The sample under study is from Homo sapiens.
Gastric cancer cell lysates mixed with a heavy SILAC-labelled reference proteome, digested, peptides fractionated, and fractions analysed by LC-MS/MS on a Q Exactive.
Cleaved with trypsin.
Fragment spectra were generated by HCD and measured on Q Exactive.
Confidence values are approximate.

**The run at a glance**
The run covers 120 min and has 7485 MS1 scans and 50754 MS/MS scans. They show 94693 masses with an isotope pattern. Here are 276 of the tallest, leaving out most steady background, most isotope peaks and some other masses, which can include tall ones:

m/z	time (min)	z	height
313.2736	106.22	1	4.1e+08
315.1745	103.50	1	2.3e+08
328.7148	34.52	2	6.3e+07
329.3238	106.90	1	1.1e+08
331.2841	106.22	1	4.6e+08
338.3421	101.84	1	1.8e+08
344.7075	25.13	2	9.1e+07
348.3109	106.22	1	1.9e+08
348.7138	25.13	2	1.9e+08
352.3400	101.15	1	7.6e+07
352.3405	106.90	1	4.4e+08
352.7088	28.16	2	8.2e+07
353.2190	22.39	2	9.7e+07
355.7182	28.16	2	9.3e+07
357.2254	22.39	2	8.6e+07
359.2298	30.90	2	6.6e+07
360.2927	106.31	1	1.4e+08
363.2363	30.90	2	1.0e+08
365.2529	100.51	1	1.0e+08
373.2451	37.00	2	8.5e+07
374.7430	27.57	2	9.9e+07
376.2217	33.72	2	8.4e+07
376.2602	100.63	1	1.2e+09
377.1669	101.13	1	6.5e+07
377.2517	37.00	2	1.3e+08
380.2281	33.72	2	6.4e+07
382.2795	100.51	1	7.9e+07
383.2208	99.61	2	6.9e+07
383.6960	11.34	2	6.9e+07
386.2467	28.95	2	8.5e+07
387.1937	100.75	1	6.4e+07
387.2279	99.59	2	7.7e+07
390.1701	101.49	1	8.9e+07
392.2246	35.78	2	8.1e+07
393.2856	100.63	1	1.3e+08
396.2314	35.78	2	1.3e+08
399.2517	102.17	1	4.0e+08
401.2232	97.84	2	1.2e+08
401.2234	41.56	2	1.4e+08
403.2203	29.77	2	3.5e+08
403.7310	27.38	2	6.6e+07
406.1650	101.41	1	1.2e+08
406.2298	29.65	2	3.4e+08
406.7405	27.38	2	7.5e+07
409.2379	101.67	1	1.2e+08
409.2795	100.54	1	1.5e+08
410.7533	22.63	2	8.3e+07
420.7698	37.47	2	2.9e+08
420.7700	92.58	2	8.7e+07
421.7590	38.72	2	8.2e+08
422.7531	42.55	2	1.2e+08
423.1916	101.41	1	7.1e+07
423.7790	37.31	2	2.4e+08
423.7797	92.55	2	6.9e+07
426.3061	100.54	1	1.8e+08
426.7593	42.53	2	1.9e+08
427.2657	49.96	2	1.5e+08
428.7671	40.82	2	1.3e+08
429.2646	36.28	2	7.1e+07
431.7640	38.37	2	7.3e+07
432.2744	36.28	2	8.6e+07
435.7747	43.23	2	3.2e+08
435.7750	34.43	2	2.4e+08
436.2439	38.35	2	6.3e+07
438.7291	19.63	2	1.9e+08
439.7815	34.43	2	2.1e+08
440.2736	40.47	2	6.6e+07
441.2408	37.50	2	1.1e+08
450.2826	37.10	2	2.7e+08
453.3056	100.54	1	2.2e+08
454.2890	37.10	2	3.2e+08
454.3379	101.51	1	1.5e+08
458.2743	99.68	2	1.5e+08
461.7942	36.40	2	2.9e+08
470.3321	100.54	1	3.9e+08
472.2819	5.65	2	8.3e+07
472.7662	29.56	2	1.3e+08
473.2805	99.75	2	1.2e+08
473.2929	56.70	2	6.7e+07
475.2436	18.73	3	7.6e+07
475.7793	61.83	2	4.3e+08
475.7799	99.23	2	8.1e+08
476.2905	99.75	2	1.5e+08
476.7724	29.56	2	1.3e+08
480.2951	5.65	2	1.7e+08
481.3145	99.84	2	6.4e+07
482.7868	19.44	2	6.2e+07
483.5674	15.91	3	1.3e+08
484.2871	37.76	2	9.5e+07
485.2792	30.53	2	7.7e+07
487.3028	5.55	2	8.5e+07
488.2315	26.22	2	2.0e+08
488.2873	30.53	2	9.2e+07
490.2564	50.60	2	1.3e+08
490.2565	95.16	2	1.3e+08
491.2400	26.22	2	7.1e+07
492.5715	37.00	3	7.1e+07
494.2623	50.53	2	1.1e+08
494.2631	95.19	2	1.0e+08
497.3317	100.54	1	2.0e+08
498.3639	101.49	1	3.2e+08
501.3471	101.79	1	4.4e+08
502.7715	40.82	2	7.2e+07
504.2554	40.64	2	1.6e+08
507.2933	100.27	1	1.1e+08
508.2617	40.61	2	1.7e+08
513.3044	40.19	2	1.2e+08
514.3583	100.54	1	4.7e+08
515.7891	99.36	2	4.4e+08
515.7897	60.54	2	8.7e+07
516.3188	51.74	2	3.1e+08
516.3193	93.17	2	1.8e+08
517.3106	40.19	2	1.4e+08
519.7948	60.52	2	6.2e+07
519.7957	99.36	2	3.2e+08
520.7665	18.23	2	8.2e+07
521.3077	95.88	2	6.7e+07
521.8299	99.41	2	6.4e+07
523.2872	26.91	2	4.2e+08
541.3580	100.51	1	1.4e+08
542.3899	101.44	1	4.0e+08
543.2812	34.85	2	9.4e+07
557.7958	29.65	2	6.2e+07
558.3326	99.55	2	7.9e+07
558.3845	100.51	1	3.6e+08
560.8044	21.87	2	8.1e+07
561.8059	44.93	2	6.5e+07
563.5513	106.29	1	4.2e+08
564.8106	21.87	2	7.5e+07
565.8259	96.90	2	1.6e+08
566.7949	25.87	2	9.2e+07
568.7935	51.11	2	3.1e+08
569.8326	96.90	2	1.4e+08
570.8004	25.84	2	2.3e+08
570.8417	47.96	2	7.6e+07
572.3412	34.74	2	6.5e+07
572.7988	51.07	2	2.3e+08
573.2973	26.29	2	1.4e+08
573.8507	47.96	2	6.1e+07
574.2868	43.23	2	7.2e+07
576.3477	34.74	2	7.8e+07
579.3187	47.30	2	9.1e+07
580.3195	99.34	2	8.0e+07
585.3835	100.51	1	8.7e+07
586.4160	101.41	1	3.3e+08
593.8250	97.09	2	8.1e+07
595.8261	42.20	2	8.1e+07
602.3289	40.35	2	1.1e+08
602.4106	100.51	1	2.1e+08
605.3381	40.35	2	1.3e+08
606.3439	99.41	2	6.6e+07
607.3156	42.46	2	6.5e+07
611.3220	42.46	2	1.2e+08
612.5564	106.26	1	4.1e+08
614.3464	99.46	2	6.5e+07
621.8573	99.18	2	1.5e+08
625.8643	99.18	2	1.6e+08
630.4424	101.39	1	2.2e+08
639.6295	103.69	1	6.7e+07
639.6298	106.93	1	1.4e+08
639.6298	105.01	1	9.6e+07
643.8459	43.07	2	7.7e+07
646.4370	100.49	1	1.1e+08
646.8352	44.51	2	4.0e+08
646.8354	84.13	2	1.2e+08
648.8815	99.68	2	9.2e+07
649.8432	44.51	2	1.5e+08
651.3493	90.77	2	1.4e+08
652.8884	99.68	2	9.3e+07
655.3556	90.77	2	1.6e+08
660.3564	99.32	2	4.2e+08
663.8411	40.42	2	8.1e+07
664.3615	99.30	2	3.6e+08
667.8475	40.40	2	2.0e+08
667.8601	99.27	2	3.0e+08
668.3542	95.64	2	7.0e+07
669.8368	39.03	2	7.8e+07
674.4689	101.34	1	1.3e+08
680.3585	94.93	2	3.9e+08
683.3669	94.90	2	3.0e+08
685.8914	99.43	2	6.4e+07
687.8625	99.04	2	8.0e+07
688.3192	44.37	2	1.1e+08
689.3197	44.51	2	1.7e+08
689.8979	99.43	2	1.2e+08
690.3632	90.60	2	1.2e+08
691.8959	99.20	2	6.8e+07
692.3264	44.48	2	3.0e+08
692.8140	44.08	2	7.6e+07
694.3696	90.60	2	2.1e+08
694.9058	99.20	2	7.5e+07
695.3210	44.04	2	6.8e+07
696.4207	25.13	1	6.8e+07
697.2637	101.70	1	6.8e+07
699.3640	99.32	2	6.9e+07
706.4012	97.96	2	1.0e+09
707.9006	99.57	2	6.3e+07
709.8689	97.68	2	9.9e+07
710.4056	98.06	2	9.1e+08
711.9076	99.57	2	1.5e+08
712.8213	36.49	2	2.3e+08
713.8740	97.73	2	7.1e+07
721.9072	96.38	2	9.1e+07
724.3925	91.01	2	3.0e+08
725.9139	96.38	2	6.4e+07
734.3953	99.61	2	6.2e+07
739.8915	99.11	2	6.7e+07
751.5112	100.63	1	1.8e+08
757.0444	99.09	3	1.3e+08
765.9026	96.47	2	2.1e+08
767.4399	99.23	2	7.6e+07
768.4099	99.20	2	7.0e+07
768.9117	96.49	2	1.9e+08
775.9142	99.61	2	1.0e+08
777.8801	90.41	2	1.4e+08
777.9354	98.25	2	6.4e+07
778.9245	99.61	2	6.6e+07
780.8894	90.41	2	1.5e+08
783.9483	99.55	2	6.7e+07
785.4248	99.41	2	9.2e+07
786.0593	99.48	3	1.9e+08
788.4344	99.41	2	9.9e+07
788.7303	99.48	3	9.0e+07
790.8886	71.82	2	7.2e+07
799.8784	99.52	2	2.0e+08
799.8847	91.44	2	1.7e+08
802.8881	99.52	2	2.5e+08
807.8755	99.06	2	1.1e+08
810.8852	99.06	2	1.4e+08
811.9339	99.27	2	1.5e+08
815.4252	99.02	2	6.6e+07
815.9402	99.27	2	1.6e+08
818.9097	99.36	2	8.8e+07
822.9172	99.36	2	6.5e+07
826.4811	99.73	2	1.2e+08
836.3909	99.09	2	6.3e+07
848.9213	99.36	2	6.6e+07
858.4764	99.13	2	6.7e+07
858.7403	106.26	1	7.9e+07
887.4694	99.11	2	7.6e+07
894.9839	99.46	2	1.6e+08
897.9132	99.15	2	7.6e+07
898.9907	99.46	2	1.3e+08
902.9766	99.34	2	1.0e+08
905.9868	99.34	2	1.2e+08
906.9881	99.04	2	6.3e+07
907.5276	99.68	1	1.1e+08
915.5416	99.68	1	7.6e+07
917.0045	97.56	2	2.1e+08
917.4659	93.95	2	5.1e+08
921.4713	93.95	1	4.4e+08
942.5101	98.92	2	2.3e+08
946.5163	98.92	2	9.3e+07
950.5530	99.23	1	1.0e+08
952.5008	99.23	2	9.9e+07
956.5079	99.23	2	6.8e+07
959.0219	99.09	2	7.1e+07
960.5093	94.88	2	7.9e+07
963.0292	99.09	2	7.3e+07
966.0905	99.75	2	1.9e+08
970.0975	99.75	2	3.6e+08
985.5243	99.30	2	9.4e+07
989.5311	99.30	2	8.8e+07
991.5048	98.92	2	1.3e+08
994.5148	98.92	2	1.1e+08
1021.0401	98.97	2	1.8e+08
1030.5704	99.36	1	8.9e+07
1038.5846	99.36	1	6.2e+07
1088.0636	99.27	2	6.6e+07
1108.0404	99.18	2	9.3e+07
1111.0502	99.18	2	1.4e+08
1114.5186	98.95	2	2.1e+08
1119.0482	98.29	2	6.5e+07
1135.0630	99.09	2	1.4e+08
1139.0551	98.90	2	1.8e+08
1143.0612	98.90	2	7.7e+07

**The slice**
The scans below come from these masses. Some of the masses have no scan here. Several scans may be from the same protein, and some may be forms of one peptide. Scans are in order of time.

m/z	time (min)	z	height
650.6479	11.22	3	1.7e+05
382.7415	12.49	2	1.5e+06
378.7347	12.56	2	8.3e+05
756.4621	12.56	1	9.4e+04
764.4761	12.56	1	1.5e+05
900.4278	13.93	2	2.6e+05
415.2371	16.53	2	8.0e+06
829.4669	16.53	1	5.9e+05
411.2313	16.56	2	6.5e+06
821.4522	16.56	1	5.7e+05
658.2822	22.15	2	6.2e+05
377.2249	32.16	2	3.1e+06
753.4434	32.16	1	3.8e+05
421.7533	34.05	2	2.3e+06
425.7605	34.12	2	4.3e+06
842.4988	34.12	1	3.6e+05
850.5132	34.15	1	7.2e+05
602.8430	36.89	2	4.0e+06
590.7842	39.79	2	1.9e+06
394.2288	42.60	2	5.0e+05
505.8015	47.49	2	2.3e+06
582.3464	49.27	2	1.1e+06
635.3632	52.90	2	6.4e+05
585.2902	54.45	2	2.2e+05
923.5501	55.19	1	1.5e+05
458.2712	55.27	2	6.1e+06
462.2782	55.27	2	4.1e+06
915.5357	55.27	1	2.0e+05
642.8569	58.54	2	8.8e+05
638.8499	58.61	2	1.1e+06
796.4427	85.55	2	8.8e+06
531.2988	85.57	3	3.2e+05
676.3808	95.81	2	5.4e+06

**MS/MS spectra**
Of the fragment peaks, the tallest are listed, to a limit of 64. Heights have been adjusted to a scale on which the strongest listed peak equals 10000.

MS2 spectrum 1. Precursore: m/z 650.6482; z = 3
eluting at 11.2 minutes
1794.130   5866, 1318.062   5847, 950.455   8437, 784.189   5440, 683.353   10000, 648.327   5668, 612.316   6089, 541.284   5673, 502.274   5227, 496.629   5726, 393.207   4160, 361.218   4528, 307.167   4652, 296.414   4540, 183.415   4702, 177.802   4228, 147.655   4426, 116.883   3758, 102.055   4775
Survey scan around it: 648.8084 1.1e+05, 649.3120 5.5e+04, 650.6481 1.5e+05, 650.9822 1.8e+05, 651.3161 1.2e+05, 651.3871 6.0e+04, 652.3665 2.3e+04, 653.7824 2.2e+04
Peptide: RQQQAATSESSQSEASVR
Estimated confidence: 90%
Runners-up: none
Peak labels:
- b6, 683.353
- y9, 950.455
- b5, 612.316
- b4, 541.284
- y6, 648.327
- imm E, 102.055
- y3, 361.218

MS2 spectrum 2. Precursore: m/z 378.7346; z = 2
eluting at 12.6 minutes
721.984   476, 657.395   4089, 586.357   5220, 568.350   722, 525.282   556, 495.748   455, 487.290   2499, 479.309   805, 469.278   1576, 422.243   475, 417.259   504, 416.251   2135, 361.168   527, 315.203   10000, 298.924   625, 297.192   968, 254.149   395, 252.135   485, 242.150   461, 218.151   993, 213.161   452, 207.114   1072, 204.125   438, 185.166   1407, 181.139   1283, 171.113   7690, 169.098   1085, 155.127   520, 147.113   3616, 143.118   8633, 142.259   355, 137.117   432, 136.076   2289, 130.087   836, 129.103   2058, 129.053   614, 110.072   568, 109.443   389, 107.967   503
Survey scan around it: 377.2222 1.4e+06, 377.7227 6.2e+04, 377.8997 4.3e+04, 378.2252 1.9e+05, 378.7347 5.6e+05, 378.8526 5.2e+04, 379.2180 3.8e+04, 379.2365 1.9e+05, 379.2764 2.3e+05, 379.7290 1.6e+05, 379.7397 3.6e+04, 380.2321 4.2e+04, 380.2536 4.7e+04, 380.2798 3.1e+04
Peptide: VAVATPAK
Estimated confidence: 99%
Runners-up: none
Peak labels:
- y3, 315.203
- a2, 143.118
- b2, 171.113
- y6, 586.357
- y7, 657.395
- y1, 147.113
- y5, 487.290
- y4, 416.251
- y1-H2O, 129.103
- y5-H2O, 469.278
- int(PA), 169.098
- y2, 218.151
- y3-H2O, 297.192
- y1-NH3, 130.087
- y6-H2O, 568.350
- int(AVA), 242.150

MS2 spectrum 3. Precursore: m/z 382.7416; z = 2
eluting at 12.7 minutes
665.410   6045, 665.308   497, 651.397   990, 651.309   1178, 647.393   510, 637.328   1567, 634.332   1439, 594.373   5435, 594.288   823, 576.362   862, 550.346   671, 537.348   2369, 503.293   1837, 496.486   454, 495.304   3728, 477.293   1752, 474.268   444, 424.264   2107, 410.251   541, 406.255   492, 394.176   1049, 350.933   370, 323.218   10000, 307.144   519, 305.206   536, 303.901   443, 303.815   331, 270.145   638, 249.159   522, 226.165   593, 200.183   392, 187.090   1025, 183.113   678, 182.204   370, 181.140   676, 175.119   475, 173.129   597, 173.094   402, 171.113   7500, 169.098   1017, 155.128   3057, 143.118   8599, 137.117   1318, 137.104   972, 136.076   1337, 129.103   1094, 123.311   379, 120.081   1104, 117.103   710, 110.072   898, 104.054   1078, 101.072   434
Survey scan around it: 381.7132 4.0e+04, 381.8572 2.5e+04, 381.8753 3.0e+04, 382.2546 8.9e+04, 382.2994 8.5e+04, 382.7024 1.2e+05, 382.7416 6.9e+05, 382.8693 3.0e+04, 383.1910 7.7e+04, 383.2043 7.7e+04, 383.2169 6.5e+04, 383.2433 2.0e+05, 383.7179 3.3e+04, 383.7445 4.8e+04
Relative to scan 2, the neutral mass is about 8.01 Da heavier. Shared peaks include that scan's b2. Moved by the same mass: scan 2's y1 to 155.128, y2 to 226.165, y3 to 323.218, y4 to 424.264, y5 to 495.304.
Peptide: VAVATPAK[Label:13C(6)15N(2)]
Estimated confidence: 99%
Runners-up: none
Peak labels:
- y3, 323.218
- a2, 143.118
- b2, 171.113
- y7, 665.410
- y6, 594.373
- y5, 495.304
- y1, 155.128
- y4, 424.264
- y5-H2O, 477.293
- y1-H2O, 137.117
- int(PA), 169.098
- y6-H2O, 576.362
- int(ATP), 270.145
- y2, 226.165
- y3-H2O, 305.206
- y7-H2O, 647.393
- y4-H2O, 406.255
- int(AT), 173.094

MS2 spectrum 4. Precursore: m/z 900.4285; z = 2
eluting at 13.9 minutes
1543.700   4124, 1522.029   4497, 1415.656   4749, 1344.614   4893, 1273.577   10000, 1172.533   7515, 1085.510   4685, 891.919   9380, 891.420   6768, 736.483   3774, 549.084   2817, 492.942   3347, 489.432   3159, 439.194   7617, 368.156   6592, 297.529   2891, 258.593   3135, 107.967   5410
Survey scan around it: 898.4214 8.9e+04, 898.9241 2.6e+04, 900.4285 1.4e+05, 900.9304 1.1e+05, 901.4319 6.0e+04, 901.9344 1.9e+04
Peptide: QQQAATSESSQSEASVR[Label:13C(6)]
Estimated confidence: 90%
Runners-up: none
Peak labels:
- y12, 1273.577
- p-H2O++ M+1, 891.919
- b4-NH3, 439.194
- y11, 1172.533
- p-H2O++, 891.420
- b3-NH3, 368.156
- y13, 1344.614
- y14, 1415.656
- y10, 1085.510
- y15, 1543.700

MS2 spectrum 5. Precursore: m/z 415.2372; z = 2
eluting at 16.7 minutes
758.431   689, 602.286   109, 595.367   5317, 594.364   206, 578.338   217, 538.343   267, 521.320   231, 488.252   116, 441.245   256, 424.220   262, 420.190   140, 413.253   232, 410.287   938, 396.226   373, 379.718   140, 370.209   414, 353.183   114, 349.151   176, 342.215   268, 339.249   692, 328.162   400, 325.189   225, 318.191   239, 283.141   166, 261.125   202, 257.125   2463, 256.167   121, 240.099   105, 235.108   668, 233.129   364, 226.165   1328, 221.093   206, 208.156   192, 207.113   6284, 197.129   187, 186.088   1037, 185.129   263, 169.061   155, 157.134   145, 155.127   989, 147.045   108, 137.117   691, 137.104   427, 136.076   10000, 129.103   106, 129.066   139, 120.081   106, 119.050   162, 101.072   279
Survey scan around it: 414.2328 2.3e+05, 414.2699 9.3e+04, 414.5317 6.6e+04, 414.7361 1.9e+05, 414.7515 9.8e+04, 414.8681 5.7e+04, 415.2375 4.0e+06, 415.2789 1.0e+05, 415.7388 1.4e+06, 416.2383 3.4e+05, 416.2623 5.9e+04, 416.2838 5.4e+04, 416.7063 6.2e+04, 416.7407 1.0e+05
Peptide: AYGQALAK[Label:13C(6)15N(2)]
Estimated confidence: 99%
Runners-up: none
Peak labels:
- imm Y, 136.076
- a2, 207.113
- y6, 595.367
- int(GQA), 257.125
- y2, 226.165
- int(GQ), 186.088
- y1, 155.127
- y4, 410.287
- y3, 339.249
- y1-H2O, 137.117
- y7, 758.431
- b2, 235.108
- int(GQAL), 370.209
- imm Q, 101.072
- y5, 538.343
- int(AL), 185.129
- y5-NH3, 521.320
- y6-NH3, 578.338
- int(YG), 221.093
- y2-H2O, 208.156
- int(YGQ), 349.151
- int(AL-CO), 157.134
- b4, 420.190
- y7++, 379.718
- int(ALA), 256.167

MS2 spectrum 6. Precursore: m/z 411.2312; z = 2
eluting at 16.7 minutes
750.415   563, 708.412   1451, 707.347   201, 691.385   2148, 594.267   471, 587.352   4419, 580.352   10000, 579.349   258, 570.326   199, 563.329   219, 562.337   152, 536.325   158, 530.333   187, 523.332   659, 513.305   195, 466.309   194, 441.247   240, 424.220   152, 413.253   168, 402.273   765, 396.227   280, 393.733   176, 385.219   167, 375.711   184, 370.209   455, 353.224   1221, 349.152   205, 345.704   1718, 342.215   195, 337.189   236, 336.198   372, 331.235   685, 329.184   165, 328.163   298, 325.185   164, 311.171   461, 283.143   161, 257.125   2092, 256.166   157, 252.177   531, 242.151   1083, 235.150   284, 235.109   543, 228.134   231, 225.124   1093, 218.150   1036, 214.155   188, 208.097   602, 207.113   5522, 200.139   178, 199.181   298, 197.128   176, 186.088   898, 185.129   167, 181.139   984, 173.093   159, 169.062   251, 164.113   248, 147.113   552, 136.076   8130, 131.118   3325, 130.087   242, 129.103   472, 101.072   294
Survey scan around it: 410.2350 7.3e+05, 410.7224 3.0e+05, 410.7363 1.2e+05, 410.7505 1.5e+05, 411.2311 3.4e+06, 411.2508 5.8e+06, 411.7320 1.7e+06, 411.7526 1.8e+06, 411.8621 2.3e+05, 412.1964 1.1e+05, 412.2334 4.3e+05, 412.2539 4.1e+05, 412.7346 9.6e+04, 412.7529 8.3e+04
Relative to scan 5, the neutral mass is about 8.01 Da lighter. Shared peaks include scan 5's b2. Shifted by that mass: that scan's y1 to 147.113, y2 to 218.150, y3 to 331.235, y4 to 402.273, y5 to 530.333.
Peptide: AYGQALAK
Estimated confidence: 99%
Runners-up: none
Peak labels:
- imm Y, 136.076
- a2, 207.113
- y6, 587.352
- int(GQA), 257.125
- y2, 218.150
- y4, 402.273
- y3, 331.235
- y7, 750.415
- y1, 147.113
- b2, 235.109
- y1-H2O, 129.103
- int(GQAL), 370.209
- imm Q, 101.072
- y1-NH3, 130.087
- int(YGQ), 349.152
- y6-NH3, 570.326
- y5-NH3, 513.305
- y5, 530.333
- y7++, 375.711
- y2-H2O, 200.139
- int(ALA), 256.166

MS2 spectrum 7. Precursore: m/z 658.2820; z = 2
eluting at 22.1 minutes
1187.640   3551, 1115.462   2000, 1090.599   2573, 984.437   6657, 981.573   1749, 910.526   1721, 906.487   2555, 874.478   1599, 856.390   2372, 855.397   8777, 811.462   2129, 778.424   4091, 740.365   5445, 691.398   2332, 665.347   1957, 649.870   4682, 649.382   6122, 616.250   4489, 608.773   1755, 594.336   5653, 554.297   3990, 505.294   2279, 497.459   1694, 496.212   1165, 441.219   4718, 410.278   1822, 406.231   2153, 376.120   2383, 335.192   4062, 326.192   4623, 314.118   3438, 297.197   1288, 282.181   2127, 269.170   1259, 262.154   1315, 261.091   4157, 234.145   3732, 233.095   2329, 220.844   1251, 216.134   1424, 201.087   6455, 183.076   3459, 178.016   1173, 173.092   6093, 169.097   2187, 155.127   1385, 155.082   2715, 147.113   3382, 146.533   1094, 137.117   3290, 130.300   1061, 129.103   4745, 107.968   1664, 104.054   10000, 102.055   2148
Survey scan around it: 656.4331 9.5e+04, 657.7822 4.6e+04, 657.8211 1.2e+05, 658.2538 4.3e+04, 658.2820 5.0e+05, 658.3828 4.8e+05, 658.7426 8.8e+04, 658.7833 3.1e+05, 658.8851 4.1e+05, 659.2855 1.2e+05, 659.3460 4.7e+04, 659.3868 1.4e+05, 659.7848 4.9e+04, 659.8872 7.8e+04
Peptide: EAMEDGEIDGNK[Label:13C(6)15N(2)]
Estimated confidence: 99%
Runners-up: none
Peak labels:
- imm M, 104.054
- y8, 855.397
- y9, 984.437
- b2, 201.087
- a2, 173.092
- y7, 740.365
- y4, 441.219
- y3, 326.192
- int(ME), 261.091
- y5, 554.297
- b2-H2O, 183.076
- b3-H2O, 314.118
- y1-H2O, 137.117
- int(MED), 376.120
- int(ME-CO), 233.095
- a1, 102.055
- y1, 155.127
- y2, 269.170

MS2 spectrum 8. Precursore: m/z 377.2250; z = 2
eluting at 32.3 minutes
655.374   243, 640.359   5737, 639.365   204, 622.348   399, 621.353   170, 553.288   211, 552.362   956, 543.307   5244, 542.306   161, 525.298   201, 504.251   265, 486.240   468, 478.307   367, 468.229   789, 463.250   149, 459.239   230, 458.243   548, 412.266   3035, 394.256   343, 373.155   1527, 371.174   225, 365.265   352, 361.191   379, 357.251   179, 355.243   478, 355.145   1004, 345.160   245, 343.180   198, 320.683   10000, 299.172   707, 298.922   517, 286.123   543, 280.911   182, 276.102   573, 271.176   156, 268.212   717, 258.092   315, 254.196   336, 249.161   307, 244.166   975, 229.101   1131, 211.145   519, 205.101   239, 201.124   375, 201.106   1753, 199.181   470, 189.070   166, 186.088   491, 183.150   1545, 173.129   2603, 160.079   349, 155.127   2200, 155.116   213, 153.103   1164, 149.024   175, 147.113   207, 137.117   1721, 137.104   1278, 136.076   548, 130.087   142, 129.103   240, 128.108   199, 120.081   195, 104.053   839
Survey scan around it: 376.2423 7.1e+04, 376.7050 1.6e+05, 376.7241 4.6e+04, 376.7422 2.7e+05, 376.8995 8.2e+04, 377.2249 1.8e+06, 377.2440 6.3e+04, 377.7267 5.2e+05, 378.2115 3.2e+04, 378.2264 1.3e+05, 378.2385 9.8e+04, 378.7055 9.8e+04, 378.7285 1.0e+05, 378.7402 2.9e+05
Peptide: LPMGSIK[Label:13C(6)15N(2)]
Estimated confidence: 99%
Runners-up: none
Peak labels:
- y6++, 320.683
- y6, 640.359
- y5, 543.307
- y4, 412.266
- int(SI-CO), 173.129
- y1, 155.127
- int(PM-CO), 201.106
- y1-H2O, 137.117
- a2, 183.150
- int(PMGS), 373.155
- int(PM), 229.101
- imm M, 104.053
- b5-H2O, 468.229
- y2, 268.212
- int(MGS), 276.102
- a5, 458.243
- int(PMG), 286.123
- b2, 211.145
- y3, 355.243
- b5, 486.240
- y6-H2O, 622.348
- int(SI), 201.124
- y4-H2O, 394.256
- int(MGS-H2O), 258.092
- y5-H2O, 525.298
- int(MG), 189.070

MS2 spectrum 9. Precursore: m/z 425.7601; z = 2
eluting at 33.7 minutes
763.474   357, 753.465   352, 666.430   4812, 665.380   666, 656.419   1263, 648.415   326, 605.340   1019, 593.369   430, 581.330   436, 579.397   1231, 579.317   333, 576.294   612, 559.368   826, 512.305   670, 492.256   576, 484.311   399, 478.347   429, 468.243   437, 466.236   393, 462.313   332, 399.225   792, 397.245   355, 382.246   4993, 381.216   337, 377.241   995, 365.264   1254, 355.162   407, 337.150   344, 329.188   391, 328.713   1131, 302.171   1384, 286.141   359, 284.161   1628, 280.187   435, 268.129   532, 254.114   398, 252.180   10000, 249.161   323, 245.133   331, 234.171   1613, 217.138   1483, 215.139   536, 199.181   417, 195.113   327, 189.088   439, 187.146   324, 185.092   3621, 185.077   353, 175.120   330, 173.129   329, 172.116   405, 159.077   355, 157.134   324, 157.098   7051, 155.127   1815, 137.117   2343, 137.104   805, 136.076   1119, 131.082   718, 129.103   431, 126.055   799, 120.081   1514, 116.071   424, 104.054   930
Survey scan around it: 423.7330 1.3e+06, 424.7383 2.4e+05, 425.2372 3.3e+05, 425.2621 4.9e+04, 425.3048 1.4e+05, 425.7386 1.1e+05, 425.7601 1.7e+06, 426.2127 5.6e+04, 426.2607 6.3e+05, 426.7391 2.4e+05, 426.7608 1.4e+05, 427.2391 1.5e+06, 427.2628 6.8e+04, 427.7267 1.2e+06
Peptide: SPSTLLPK[Label:13C(6)15N(2)]
Estimated confidence: 99%
Runners-up: none
Peak labels:
- y2, 252.180
- a2, 157.098
- y7++, 382.246
- y6, 666.430
- b2, 185.092
- y1-H2O, 137.117
- y1, 155.127
- int(STL-H2O), 284.161
- y2-H2O, 234.171
- int(STL), 302.171
- y3, 365.264
- y5, 579.397
- int(PSTL), 399.225
- int(PSTLL), 512.305
- int(TL), 215.139
- int(PST-H2O), 268.129
- int(ST), 189.088
- b5-H2O, 468.243
- b6-H2O, 581.330
- y4, 478.347
- b4-H2O, 355.162
- b3-H2O, 254.114
- int(PST), 286.141
- y6-H2O, 648.415
- int(TL-CO), 187.146

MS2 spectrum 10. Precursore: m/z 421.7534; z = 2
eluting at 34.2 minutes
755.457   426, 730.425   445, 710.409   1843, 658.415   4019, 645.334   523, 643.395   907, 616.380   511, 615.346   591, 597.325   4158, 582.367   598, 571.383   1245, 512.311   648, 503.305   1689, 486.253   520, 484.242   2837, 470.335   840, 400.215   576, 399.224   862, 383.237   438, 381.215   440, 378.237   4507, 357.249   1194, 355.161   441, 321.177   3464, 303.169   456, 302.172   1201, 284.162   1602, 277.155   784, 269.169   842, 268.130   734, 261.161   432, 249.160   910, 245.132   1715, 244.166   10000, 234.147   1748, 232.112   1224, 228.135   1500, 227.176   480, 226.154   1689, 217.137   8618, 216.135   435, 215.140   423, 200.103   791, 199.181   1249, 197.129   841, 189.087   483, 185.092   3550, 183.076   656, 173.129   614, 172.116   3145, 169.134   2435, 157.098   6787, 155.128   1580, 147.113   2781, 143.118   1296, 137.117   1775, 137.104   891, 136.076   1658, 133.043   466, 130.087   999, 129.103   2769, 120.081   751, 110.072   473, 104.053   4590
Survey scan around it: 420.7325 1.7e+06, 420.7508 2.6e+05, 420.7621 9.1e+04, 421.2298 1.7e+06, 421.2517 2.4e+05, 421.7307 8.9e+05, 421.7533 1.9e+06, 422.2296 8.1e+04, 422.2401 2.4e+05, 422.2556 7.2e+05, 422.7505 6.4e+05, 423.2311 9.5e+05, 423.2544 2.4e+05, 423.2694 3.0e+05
Compared with scan 9, the neutral mass is about 8.01 Da lighter. Recurring here: that scan's b2. Shifted by that mass: that scan's y1 to 147.113, y2 to 244.166, y3 to 357.249, y4 to 470.335, y5 to 571.383.
Peptide: SPSTLLPK
Estimated confidence: 99%
Runners-up: none
Peak labels:
- y2, 244.166
- a2, 157.098
- y7++, 378.237
- y6, 658.415
- b2, 185.092
- y1, 147.113
- y1-H2O, 129.103
- y2-H2O, 226.154
- int(STL-H2O), 284.162
- y5, 571.383
- int(STL), 302.172
- y3, 357.249
- y1-NH3, 130.087
- int(PSTL), 399.224
- y4, 470.335
- int(PSTLL), 512.311
- b5, 486.253
- b4-H2O, 355.161

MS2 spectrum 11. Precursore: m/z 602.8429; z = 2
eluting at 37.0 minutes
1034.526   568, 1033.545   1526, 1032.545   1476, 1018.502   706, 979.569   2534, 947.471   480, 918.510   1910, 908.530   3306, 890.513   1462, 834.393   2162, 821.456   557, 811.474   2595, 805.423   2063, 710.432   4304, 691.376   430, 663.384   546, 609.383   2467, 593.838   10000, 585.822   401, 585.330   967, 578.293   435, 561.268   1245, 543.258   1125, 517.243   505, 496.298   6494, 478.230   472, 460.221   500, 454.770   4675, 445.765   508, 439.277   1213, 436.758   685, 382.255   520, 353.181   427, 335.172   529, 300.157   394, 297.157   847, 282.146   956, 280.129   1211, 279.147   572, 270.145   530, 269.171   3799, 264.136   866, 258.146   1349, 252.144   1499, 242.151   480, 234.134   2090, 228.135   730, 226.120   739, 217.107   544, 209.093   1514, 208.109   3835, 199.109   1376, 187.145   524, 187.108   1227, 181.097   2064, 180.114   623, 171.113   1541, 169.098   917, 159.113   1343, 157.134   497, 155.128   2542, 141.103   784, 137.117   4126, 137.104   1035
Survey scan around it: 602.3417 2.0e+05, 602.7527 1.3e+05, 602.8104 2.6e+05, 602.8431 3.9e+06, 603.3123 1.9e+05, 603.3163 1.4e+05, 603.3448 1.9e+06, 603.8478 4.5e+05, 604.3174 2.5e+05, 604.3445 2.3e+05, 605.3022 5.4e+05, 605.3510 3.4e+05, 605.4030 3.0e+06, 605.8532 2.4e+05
Peptide: QPAPTTIGGLNK[Label:13C(6)15N(2)]
Estimated confidence: 99%
Runners-up: none
Peak labels:
- p-H2O++, 593.838
- y5, 496.298
- y9++, 454.770
- y7, 710.432
- y1-H2O, 137.117
- b2-H2O, 208.109
- y2, 269.171
- y9, 908.530
- y8, 811.474
- y1, 155.128
- y10, 979.569
- y6, 609.383
- int(PT-H2O), 181.097
- b9-H2O, 805.423
- b10-H2O, 918.510
- int(IG), 171.113
- b11-H2O M+1, 1033.545
- b2-NH3, 209.093
- y2-NH3, 252.144
- b11-H2O, 1032.545
- y9-H2O, 890.513
- int(PT), 199.109
- y4, 439.277
- b3-NH3, 280.129
- int(PTT-H2O), 282.146
- int(PA), 169.098
- b3, 297.157
- int(PA-CO), 141.103
- b2, 226.120
- int(LN), 228.135
- b3-H2O, 279.147
- int(APT), 270.145
- y3, 382.255
- y9-H2O++, 445.765
- b5-NH3, 478.230
- b6-H2O, 578.293
- b7-H2O, 691.376
- int(PTT), 300.157

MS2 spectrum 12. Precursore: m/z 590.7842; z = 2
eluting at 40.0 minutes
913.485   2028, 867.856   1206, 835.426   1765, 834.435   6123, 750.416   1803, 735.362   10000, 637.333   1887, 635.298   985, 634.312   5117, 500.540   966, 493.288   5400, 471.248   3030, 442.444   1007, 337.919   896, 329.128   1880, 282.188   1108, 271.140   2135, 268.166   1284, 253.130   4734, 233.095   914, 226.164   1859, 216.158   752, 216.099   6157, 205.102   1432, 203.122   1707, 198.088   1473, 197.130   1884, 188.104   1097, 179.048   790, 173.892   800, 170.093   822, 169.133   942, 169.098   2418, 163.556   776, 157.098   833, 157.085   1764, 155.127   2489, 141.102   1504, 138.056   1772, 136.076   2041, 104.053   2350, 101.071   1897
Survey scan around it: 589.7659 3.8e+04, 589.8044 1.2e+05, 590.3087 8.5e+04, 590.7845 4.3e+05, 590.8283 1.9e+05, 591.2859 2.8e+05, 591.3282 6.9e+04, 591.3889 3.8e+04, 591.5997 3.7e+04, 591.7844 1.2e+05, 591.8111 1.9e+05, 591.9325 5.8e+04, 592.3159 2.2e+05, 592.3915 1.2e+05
Peptide: GGTMVTYGGMAK[Label:13C(6)15N(2)]
Estimated confidence: 99%
Runners-up: none
Peak labels:
- y7, 735.362
- b3, 216.099
- y8, 834.435
- y6, 634.312
- y5, 471.248
- y1, 155.127
- imm M, 104.053
- imm Y, 136.076
- b4-H2O, 329.128
- y2, 226.164
- b3-H2O, 198.088
- int(TM-CO), 205.102
- a3, 188.104
- int(TM), 233.095

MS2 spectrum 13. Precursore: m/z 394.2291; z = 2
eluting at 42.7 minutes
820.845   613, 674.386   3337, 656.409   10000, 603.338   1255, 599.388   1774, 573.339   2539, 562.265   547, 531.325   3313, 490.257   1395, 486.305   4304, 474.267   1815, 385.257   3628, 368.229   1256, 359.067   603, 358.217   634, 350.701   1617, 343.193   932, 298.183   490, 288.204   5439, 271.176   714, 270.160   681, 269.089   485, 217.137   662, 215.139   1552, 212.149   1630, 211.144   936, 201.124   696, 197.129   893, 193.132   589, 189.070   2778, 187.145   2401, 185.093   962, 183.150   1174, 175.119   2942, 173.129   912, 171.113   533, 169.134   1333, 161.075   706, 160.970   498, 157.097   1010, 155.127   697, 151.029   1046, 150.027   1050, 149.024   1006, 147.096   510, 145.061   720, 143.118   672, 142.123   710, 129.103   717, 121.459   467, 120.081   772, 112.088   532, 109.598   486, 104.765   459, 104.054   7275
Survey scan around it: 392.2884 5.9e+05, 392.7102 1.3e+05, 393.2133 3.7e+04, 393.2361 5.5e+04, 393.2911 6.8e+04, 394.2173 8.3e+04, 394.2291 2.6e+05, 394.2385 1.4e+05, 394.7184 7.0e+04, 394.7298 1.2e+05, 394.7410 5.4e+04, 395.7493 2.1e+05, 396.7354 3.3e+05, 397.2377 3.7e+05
Peptide: MGITPLR
Estimated confidence: 95%
Runners-up: MGLTPLR (5%)
I/L variants: identical fragment masses.
Peak labels for the leading candidate:
- y6, 656.409
- imm M, 104.054
- y2, 288.204
- y4, 486.305
- y3, 385.257
- y1, 175.119
- b2, 189.070
- int(IT-CO), 187.145
- y5, 599.388
- int(IT), 215.139
- y3-NH3, 368.229
- int(PL-CO), 183.150
- int(PL), 211.144
- int(IT-H2O), 197.129
- y2-NH3, 271.176
- a2, 161.075
- int(GI-CO), 143.118
- int(GI), 171.113
- imm R-NH3, 112.088

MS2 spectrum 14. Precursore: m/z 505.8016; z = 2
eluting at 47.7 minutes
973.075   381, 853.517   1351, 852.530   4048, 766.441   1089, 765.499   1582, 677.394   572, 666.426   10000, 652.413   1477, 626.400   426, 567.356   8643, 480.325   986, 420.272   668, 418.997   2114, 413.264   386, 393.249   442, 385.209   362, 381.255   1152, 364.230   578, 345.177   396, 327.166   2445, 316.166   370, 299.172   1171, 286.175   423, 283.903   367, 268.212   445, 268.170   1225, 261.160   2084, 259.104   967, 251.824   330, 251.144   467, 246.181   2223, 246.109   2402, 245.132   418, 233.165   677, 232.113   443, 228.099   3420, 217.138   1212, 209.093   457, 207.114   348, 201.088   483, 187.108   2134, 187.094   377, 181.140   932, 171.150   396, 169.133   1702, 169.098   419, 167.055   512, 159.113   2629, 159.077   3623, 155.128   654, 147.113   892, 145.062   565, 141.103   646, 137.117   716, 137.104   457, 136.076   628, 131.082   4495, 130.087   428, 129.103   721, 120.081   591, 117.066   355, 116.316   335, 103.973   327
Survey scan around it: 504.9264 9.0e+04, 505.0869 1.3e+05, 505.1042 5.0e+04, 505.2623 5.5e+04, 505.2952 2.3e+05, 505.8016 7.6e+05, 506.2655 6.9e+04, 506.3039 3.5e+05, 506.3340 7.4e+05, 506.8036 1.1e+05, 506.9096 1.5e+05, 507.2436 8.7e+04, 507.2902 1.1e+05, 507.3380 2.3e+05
Peptide: SASVVSVISR[Label:13C(6)]
Estimated confidence: 99%
Runners-up: none
Peak labels:
- y6, 666.426
- y5, 567.356
- a2, 131.082
- y8, 852.530
- b2, 159.077
- b3-H2O, 228.099
- int(SV-CO), 159.113
- b4-H2O, 327.166
- b3, 246.109
- int(SV), 187.108
- y7, 765.499
- y2, 268.170
- y3, 381.255
- y4, 480.325
- y1, 181.140
- y3-NH3, 364.230
- y2-NH3, 251.144
- int(SVV), 286.175
- int(SV-H2O), 169.098
- b4, 345.177

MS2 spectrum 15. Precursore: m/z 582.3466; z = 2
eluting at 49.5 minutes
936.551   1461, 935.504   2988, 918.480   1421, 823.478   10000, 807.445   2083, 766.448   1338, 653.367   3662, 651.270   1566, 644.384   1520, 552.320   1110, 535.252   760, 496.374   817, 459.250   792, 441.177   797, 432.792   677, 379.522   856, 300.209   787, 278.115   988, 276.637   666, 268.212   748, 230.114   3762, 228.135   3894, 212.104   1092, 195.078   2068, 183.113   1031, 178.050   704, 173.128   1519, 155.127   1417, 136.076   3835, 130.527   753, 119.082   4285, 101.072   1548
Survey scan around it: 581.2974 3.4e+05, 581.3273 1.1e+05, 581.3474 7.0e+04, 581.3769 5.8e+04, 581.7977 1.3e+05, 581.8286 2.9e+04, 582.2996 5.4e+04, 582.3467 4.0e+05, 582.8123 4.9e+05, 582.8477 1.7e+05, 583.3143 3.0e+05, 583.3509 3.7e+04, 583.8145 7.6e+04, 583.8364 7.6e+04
Peptide: AGVIGLTQTAAR[Label:13C(6)]
Estimated confidence: 90%
Runners-up: none
Peak labels:
- y8, 823.478
- b3, 228.135
- y6, 653.367
- a2, 101.072
- y9, 936.551
- y7, 766.448
- y5, 552.320

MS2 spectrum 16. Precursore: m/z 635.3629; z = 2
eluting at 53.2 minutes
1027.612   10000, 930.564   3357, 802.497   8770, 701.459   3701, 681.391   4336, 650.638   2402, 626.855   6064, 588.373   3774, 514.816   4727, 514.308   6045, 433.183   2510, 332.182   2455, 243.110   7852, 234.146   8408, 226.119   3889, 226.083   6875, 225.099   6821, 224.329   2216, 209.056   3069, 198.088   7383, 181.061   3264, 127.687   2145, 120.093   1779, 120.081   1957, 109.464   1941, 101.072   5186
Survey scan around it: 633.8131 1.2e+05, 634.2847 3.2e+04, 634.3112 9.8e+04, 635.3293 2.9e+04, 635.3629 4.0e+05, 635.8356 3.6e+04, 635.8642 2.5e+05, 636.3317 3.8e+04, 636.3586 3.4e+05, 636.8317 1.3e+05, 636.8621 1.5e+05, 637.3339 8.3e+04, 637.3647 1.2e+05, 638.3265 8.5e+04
Peptide: QNPQTLQLISK
Estimated confidence: 99%
Runners-up: none
Peak labels:
- y9, 1027.612
- y7, 802.497
- y2, 234.146
- b2, 243.110
- b2-NH3, 226.083
- b2-H2O, 225.099
- p-NH3++, 626.855
- y9++, 514.308
- a1, 101.072
- int(PQTLQL), 681.391
- int(PQ), 226.119
- y5, 588.373
- y6, 701.459
- y8, 930.564

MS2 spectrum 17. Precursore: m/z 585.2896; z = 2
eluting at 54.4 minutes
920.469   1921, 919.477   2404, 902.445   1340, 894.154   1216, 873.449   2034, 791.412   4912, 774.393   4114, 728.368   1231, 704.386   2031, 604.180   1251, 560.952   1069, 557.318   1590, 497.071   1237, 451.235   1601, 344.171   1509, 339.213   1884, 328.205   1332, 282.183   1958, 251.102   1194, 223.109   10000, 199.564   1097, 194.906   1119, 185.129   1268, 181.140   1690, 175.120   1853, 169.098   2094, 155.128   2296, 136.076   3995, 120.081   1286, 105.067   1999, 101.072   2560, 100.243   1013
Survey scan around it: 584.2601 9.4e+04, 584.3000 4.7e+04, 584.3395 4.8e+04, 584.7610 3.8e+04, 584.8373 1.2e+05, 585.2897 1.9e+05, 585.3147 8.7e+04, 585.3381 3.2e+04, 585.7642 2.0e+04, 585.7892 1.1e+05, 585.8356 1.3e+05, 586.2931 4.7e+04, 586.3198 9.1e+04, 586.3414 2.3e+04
Peptide: SYQSFQTFR[Label:13C(6)]
Estimated confidence: 99%
Runners-up: none
Peak labels:
- a2, 223.109
- y6, 791.412
- y6-NH3, 774.393
- imm Y, 136.076
- imm Q, 101.072
- y7, 919.477
- y5, 704.386
- y1, 181.140
- y7-H2O++, 451.235
- y4, 557.318
- y7-NH3, 902.445
- y2, 328.205
- imm F, 120.081
- b2, 251.102

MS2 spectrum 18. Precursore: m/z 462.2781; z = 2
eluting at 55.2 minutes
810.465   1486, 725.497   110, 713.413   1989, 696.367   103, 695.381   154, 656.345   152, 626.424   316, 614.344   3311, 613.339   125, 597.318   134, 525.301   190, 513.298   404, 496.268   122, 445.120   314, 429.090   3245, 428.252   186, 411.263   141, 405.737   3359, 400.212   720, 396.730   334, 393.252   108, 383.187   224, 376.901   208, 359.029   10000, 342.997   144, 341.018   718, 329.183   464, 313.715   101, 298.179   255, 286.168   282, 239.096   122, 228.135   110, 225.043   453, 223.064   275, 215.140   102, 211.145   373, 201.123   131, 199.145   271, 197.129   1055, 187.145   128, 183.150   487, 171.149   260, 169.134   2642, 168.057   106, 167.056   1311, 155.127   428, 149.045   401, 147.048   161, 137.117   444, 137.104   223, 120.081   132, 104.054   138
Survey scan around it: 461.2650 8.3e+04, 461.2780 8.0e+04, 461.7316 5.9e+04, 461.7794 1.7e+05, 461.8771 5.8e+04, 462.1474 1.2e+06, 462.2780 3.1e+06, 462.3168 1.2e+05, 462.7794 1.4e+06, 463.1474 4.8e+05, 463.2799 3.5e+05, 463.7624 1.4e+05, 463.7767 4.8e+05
Peptide: IPVTLNMK[Label:13C(6)15N(2)]
Estimated confidence: 99%
Runners-up: none
Peak labels:
- y7++, 405.737
- y5, 614.344
- y6, 713.413
- y7, 810.465
- y3, 400.212
- a2, 183.150
- int(TLN), 329.183
- y1-H2O, 137.117
- y1, 155.127
- y4, 513.298
- b2, 211.145
- y7-H2O++, 396.730
- y2, 286.168
- int(PVT), 298.179
- y3-NH3, 383.187
- int(PVTLN), 525.301
- int(VTLN), 428.252
- int(PVTLNM), 656.345
- b4, 411.263
- imm M, 104.054
- y5-NH3, 597.318
- y4-NH3, 496.268
- b4-H2O, 393.252

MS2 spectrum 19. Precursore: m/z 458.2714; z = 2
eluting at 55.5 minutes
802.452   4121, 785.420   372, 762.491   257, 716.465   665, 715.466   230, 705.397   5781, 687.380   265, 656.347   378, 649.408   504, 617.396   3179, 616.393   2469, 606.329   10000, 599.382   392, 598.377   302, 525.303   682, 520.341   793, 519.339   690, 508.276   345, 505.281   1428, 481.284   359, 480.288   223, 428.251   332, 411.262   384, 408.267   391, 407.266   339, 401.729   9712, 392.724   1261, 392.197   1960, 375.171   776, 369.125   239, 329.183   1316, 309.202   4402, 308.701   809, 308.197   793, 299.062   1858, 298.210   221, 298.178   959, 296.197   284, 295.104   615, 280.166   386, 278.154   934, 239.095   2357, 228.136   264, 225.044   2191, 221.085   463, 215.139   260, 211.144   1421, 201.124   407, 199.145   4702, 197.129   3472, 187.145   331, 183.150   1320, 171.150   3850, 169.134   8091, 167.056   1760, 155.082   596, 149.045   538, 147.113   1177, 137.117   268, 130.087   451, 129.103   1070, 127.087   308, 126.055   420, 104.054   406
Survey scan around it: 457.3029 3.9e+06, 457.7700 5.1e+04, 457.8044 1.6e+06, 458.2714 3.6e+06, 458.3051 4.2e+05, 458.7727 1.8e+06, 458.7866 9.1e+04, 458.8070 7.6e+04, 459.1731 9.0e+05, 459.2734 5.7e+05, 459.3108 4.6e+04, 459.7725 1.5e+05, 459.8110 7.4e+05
Against scan 18, the neutral mass is about 8.01 Da lighter. Recurring here: that scan's b2 and b4. Shifted by that mass: that scan's y1 to 147.113, y2 to 278.154, y3 to 392.197, y4 to 505.281, y5 to 606.329.
Peptide: IPVTLNMK
Estimated confidence: 99%
Runners-up: none
Peak labels:
- y5, 606.329
- y7++, 401.729
- int(PV-CO), 169.134
- y6, 705.397
- y7, 802.452
- int(PV), 197.129
- y3, 392.197
- y4, 505.281
- b2, 211.144
- a2, 183.150
- int(TLN), 329.183
- y7-H2O++, 392.724
- y1, 147.113
- y1-H2O, 129.103
- int(PVT), 298.178
- y2, 278.154
- y3-NH3, 375.171
- int(PVTLN), 525.303
- y1-NH3, 130.087
- int(VT), 201.124
- imm M, 104.054
- int(PVT-H2O), 280.166
- b4, 411.262
- int(PVTLNM), 656.347
- y7-NH3, 785.420
- int(VTLN), 428.251
- int(TL-CO), 187.145
- int(LN), 228.136
- int(TL), 215.139

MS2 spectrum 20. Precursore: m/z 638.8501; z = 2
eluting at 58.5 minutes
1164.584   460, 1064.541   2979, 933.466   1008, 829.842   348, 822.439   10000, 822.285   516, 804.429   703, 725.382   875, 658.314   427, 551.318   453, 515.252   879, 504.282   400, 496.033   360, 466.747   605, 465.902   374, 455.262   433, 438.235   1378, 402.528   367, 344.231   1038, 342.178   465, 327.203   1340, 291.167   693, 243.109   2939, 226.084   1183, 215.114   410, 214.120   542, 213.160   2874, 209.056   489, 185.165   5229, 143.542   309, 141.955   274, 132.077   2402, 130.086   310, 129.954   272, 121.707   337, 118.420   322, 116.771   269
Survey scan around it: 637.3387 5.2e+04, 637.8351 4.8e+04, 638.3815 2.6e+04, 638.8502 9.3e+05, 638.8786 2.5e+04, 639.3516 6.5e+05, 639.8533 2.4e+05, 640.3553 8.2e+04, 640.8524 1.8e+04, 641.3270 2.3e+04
Peptide: IVNQPSSLFGSK
Estimated confidence: 99%
Runners-up: none
Peak labels:
- y8, 822.439
- a2, 185.165
- y10, 1064.541
- int(NQ), 243.109
- b2, 213.160
- y4, 438.235
- b3, 327.203
- y9-NH3, 933.466
- y7, 725.382
- y8-H2O, 804.429
- y3, 291.167
- y9-H2O++, 466.747
- int(VN), 214.120
- int(VNQ), 342.178
- y5, 551.318
- b4, 455.262
- int(NQ-CO), 215.114
- y1-NH3, 130.086

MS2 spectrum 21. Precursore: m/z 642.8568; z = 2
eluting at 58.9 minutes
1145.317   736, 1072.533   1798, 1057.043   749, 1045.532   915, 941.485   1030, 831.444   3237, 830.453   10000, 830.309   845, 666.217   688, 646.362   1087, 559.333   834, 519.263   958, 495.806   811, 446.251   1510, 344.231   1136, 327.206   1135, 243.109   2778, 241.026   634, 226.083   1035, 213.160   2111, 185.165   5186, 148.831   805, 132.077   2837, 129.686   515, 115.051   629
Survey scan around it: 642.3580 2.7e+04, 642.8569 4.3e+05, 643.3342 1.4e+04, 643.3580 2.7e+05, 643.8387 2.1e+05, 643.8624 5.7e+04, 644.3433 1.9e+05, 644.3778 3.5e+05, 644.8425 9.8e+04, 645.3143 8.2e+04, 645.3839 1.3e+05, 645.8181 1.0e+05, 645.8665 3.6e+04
Relative to scan 20, this peptide measures about 8.01 Da heavier. Shared peaks include scan 20's b2 and b3. Shifted by that mass: scan 20's y4 to 446.251, y5 to 559.333, y8 to 830.453.
Peptide: IVNQPSSLFGSK[Label:13C(6)15N(2)]
Estimated confidence: 99%
Runners-up: none
Peak labels:
- y8, 830.453
- a2, 185.165
- int(NQ), 243.109
- b2, 213.160
- y4, 446.251
- b3, 327.206
- y6, 646.362
- y9-NH3, 941.485
- y5, 559.333

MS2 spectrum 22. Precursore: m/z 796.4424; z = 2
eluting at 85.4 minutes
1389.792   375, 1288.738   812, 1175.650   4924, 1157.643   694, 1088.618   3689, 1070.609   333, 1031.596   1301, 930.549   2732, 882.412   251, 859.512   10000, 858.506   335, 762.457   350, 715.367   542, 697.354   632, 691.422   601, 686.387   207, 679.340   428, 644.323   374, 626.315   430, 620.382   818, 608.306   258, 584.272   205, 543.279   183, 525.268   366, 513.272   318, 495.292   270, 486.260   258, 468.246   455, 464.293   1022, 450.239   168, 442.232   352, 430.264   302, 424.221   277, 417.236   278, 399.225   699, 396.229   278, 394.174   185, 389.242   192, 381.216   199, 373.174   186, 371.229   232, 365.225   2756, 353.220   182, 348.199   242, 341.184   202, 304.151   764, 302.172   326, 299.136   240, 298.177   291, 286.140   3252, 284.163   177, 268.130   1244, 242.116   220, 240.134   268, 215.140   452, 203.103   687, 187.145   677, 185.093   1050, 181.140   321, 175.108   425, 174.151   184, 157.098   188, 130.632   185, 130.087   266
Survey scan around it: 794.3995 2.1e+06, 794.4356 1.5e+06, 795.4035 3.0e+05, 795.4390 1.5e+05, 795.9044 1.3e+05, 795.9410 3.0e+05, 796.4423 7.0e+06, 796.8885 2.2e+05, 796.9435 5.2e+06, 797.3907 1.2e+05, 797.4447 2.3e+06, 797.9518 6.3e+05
Peptide: TTTLSGTAPAAGVVPSR[Label:13C(6)]
Estimated confidence: 99%
Runners-up: none
Peak labels:
- y9, 859.512
- y13, 1175.650
- y12, 1088.618
- b3-H2O, 286.140
- y3, 365.225
- y10, 930.549
- y11, 1031.596
- b2-H2O, 185.093
- y4, 464.293
- y6, 620.382
- y14, 1288.738
- b3, 304.151
- b4-H2O, 399.225
- y13-H2O, 1157.643
- b2, 203.103
- int(TL-CO), 187.145
- y7, 691.422
- b8-H2O, 715.367
- int(TL), 215.140
- a2, 175.108
- y15, 1389.792
- b7-H2O, 644.323
- y8, 762.457
- y12-H2O, 1070.609
- int(TLS), 302.172
- y1, 181.140
- b4, 417.236
- int(PAAGV), 396.229
- int(PAAGVV), 495.292
- int(APA), 240.134
- b5-H2O, 486.260
- y3-NH3, 348.199
- y15-H2O++, 686.387
- int(TAPA), 341.184
- a4, 389.242
- int(GV), 157.098
- b6-H2O, 543.279
- int(GVVP), 353.220
- int(VPS), 284.163

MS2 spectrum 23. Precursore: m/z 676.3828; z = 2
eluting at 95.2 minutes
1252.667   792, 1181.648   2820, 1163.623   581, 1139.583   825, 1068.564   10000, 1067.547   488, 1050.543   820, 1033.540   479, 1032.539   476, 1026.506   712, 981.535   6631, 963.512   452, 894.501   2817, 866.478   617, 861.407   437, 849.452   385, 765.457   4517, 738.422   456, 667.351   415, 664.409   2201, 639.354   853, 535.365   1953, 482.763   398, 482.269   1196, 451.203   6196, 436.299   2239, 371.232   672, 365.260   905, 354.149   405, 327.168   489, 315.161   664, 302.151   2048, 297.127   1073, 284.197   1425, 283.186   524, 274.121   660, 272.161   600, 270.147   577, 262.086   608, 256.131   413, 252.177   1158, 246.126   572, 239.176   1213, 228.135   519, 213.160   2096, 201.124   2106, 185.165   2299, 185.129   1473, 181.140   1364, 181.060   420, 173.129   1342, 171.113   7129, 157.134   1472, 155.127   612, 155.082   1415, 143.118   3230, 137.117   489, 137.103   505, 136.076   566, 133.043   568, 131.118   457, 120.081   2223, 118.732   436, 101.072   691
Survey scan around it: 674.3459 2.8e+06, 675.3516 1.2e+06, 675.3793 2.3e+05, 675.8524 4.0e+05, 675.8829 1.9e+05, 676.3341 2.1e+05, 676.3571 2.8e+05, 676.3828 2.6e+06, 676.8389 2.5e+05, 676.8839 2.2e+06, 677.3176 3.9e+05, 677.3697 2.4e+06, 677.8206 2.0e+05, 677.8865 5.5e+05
Peptide: VALSSETEVALAR[Label:13C(6)]
Estimated confidence: 99%
Runners-up: none
Peak labels:
- y10, 1068.564
- b2, 171.113
- y9, 981.535
- y7, 765.457
- a2, 143.118
- y11, 1181.648
- y8, 894.501
- y4, 436.299
- y6, 664.409
- int(LS), 201.124
- y5, 535.365
- int(AL), 185.129
- int(AL-CO), 157.134
- b3, 284.197
- y1, 181.140
- int(LS-CO), 173.129
- y9-H2O++, 482.269
- y2, 252.177
- y3, 365.260
- y10-H2O, 1050.543
- b4, 371.232
- int(ALS), 272.161
- y9-H2O, 963.512

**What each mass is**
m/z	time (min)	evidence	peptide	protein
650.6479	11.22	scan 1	RQQQAATSESSQSEASVR	HUWE1
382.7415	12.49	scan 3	VAVATPAK[Label:13C(6)15N(2)]	NCL
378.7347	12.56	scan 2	VAVATPAK	NCL
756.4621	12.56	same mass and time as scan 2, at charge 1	VAVATPAK	NCL
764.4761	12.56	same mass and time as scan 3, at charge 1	VAVATPAK[Label:13C(6)15N(2)]	NCL
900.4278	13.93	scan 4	QQQAATSESSQSEASVR[Label:13C(6)]	HUWE1
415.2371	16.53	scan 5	AYGQALAK[Label:13C(6)15N(2)]	TKT
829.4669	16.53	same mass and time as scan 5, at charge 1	AYGQALAK[Label:13C(6)15N(2)]	TKT
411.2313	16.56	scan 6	AYGQALAK	TKT
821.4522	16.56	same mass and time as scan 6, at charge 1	AYGQALAK	TKT
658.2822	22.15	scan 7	EAMEDGEIDGNK[Label:13C(6)15N(2)]	NCL
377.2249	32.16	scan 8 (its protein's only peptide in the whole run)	LPMGSIK[Label:13C(6)15N(2)]	UBFD1 (rests on one peptide)
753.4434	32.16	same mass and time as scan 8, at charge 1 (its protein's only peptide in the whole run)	LPMGSIK[Label:13C(6)15N(2)]	UBFD1 (rests on one peptide)
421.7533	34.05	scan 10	SPSTLLPK	MAP4
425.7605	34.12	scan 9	SPSTLLPK[Label:13C(6)15N(2)]	MAP4
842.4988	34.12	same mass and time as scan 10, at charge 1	SPSTLLPK	MAP4
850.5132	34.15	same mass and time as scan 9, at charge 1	SPSTLLPK[Label:13C(6)15N(2)]	MAP4
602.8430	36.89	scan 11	QPAPTTIGGLNK[Label:13C(6)15N(2)]	MAP4
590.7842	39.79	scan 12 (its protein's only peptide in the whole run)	GGTMVTYGGMAK[Label:13C(6)15N(2)]	MECR (rests on one peptide)
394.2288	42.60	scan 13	MGITPLR	GTF3C1 (or a close relative)
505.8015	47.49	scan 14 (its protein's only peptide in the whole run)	SASVVSVISR[Label:13C(6)]	DAD1 (rests on one peptide)
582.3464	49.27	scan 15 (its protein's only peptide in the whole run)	AGVIGLTQTAAR[Label:13C(6)]	HSD17B8 (rests on one peptide)
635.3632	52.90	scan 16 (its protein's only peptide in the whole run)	QNPQTLQLISK	MED17 (rests on one peptide)
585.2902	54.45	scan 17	SYQSFQTFR[Label:13C(6)]	GTF3C1
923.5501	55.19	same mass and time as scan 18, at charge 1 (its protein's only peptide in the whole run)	IPVTLNMK[Label:13C(6)15N(2)]	LYPLA2 (rests on one peptide)
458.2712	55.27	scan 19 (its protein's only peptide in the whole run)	IPVTLNMK	LYPLA2 (rests on one peptide)
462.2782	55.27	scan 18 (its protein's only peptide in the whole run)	IPVTLNMK[Label:13C(6)15N(2)]	LYPLA2 (rests on one peptide)
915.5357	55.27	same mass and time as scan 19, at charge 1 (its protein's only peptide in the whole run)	IPVTLNMK	LYPLA2 (rests on one peptide)
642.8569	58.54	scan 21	IVNQPSSLFGSK[Label:13C(6)15N(2)]	HUWE1
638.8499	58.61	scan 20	IVNQPSSLFGSK	HUWE1
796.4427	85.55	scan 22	TTTLSGTAPAAGVVPSR[Label:13C(6)]	MAP4
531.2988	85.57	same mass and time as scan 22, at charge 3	TTTLSGTAPAAGVVPSR[Label:13C(6)]	MAP4
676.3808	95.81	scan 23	VALSSETEVALAR[Label:13C(6)]	MAP4

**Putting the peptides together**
- Scans 1, 4, 20 and 21: 3 peptides of E3 ubiquitin-protein ligase HUWE1 (HUWE1, Q7Z6Z7). These scans cover residues 2256-2267 and 3787-3804 of its 4374 residues.
- Scans 2, 3 and 7: 2 peptides of Nucleolin (NCL, P19338). These scans cover residues 72-79 and 628-639 of its 710 residues.
- Scans 9, 10, 11, 22 and 23: 4 peptides of Microtubule-associated protein 4 (MAP4, P27816). These scans cover residues 436-448, 727-738, 825-832 and 872-888 of its 1152 residues.
- Scans 13 and 17: 2 peptides of General transcription factor 3C polypeptide 1 (GTF3C1, Q12789). These scans cover residues 771-777 and 1446-1454 of its 2109 residues. 1 of the peptides could also come from a close relative.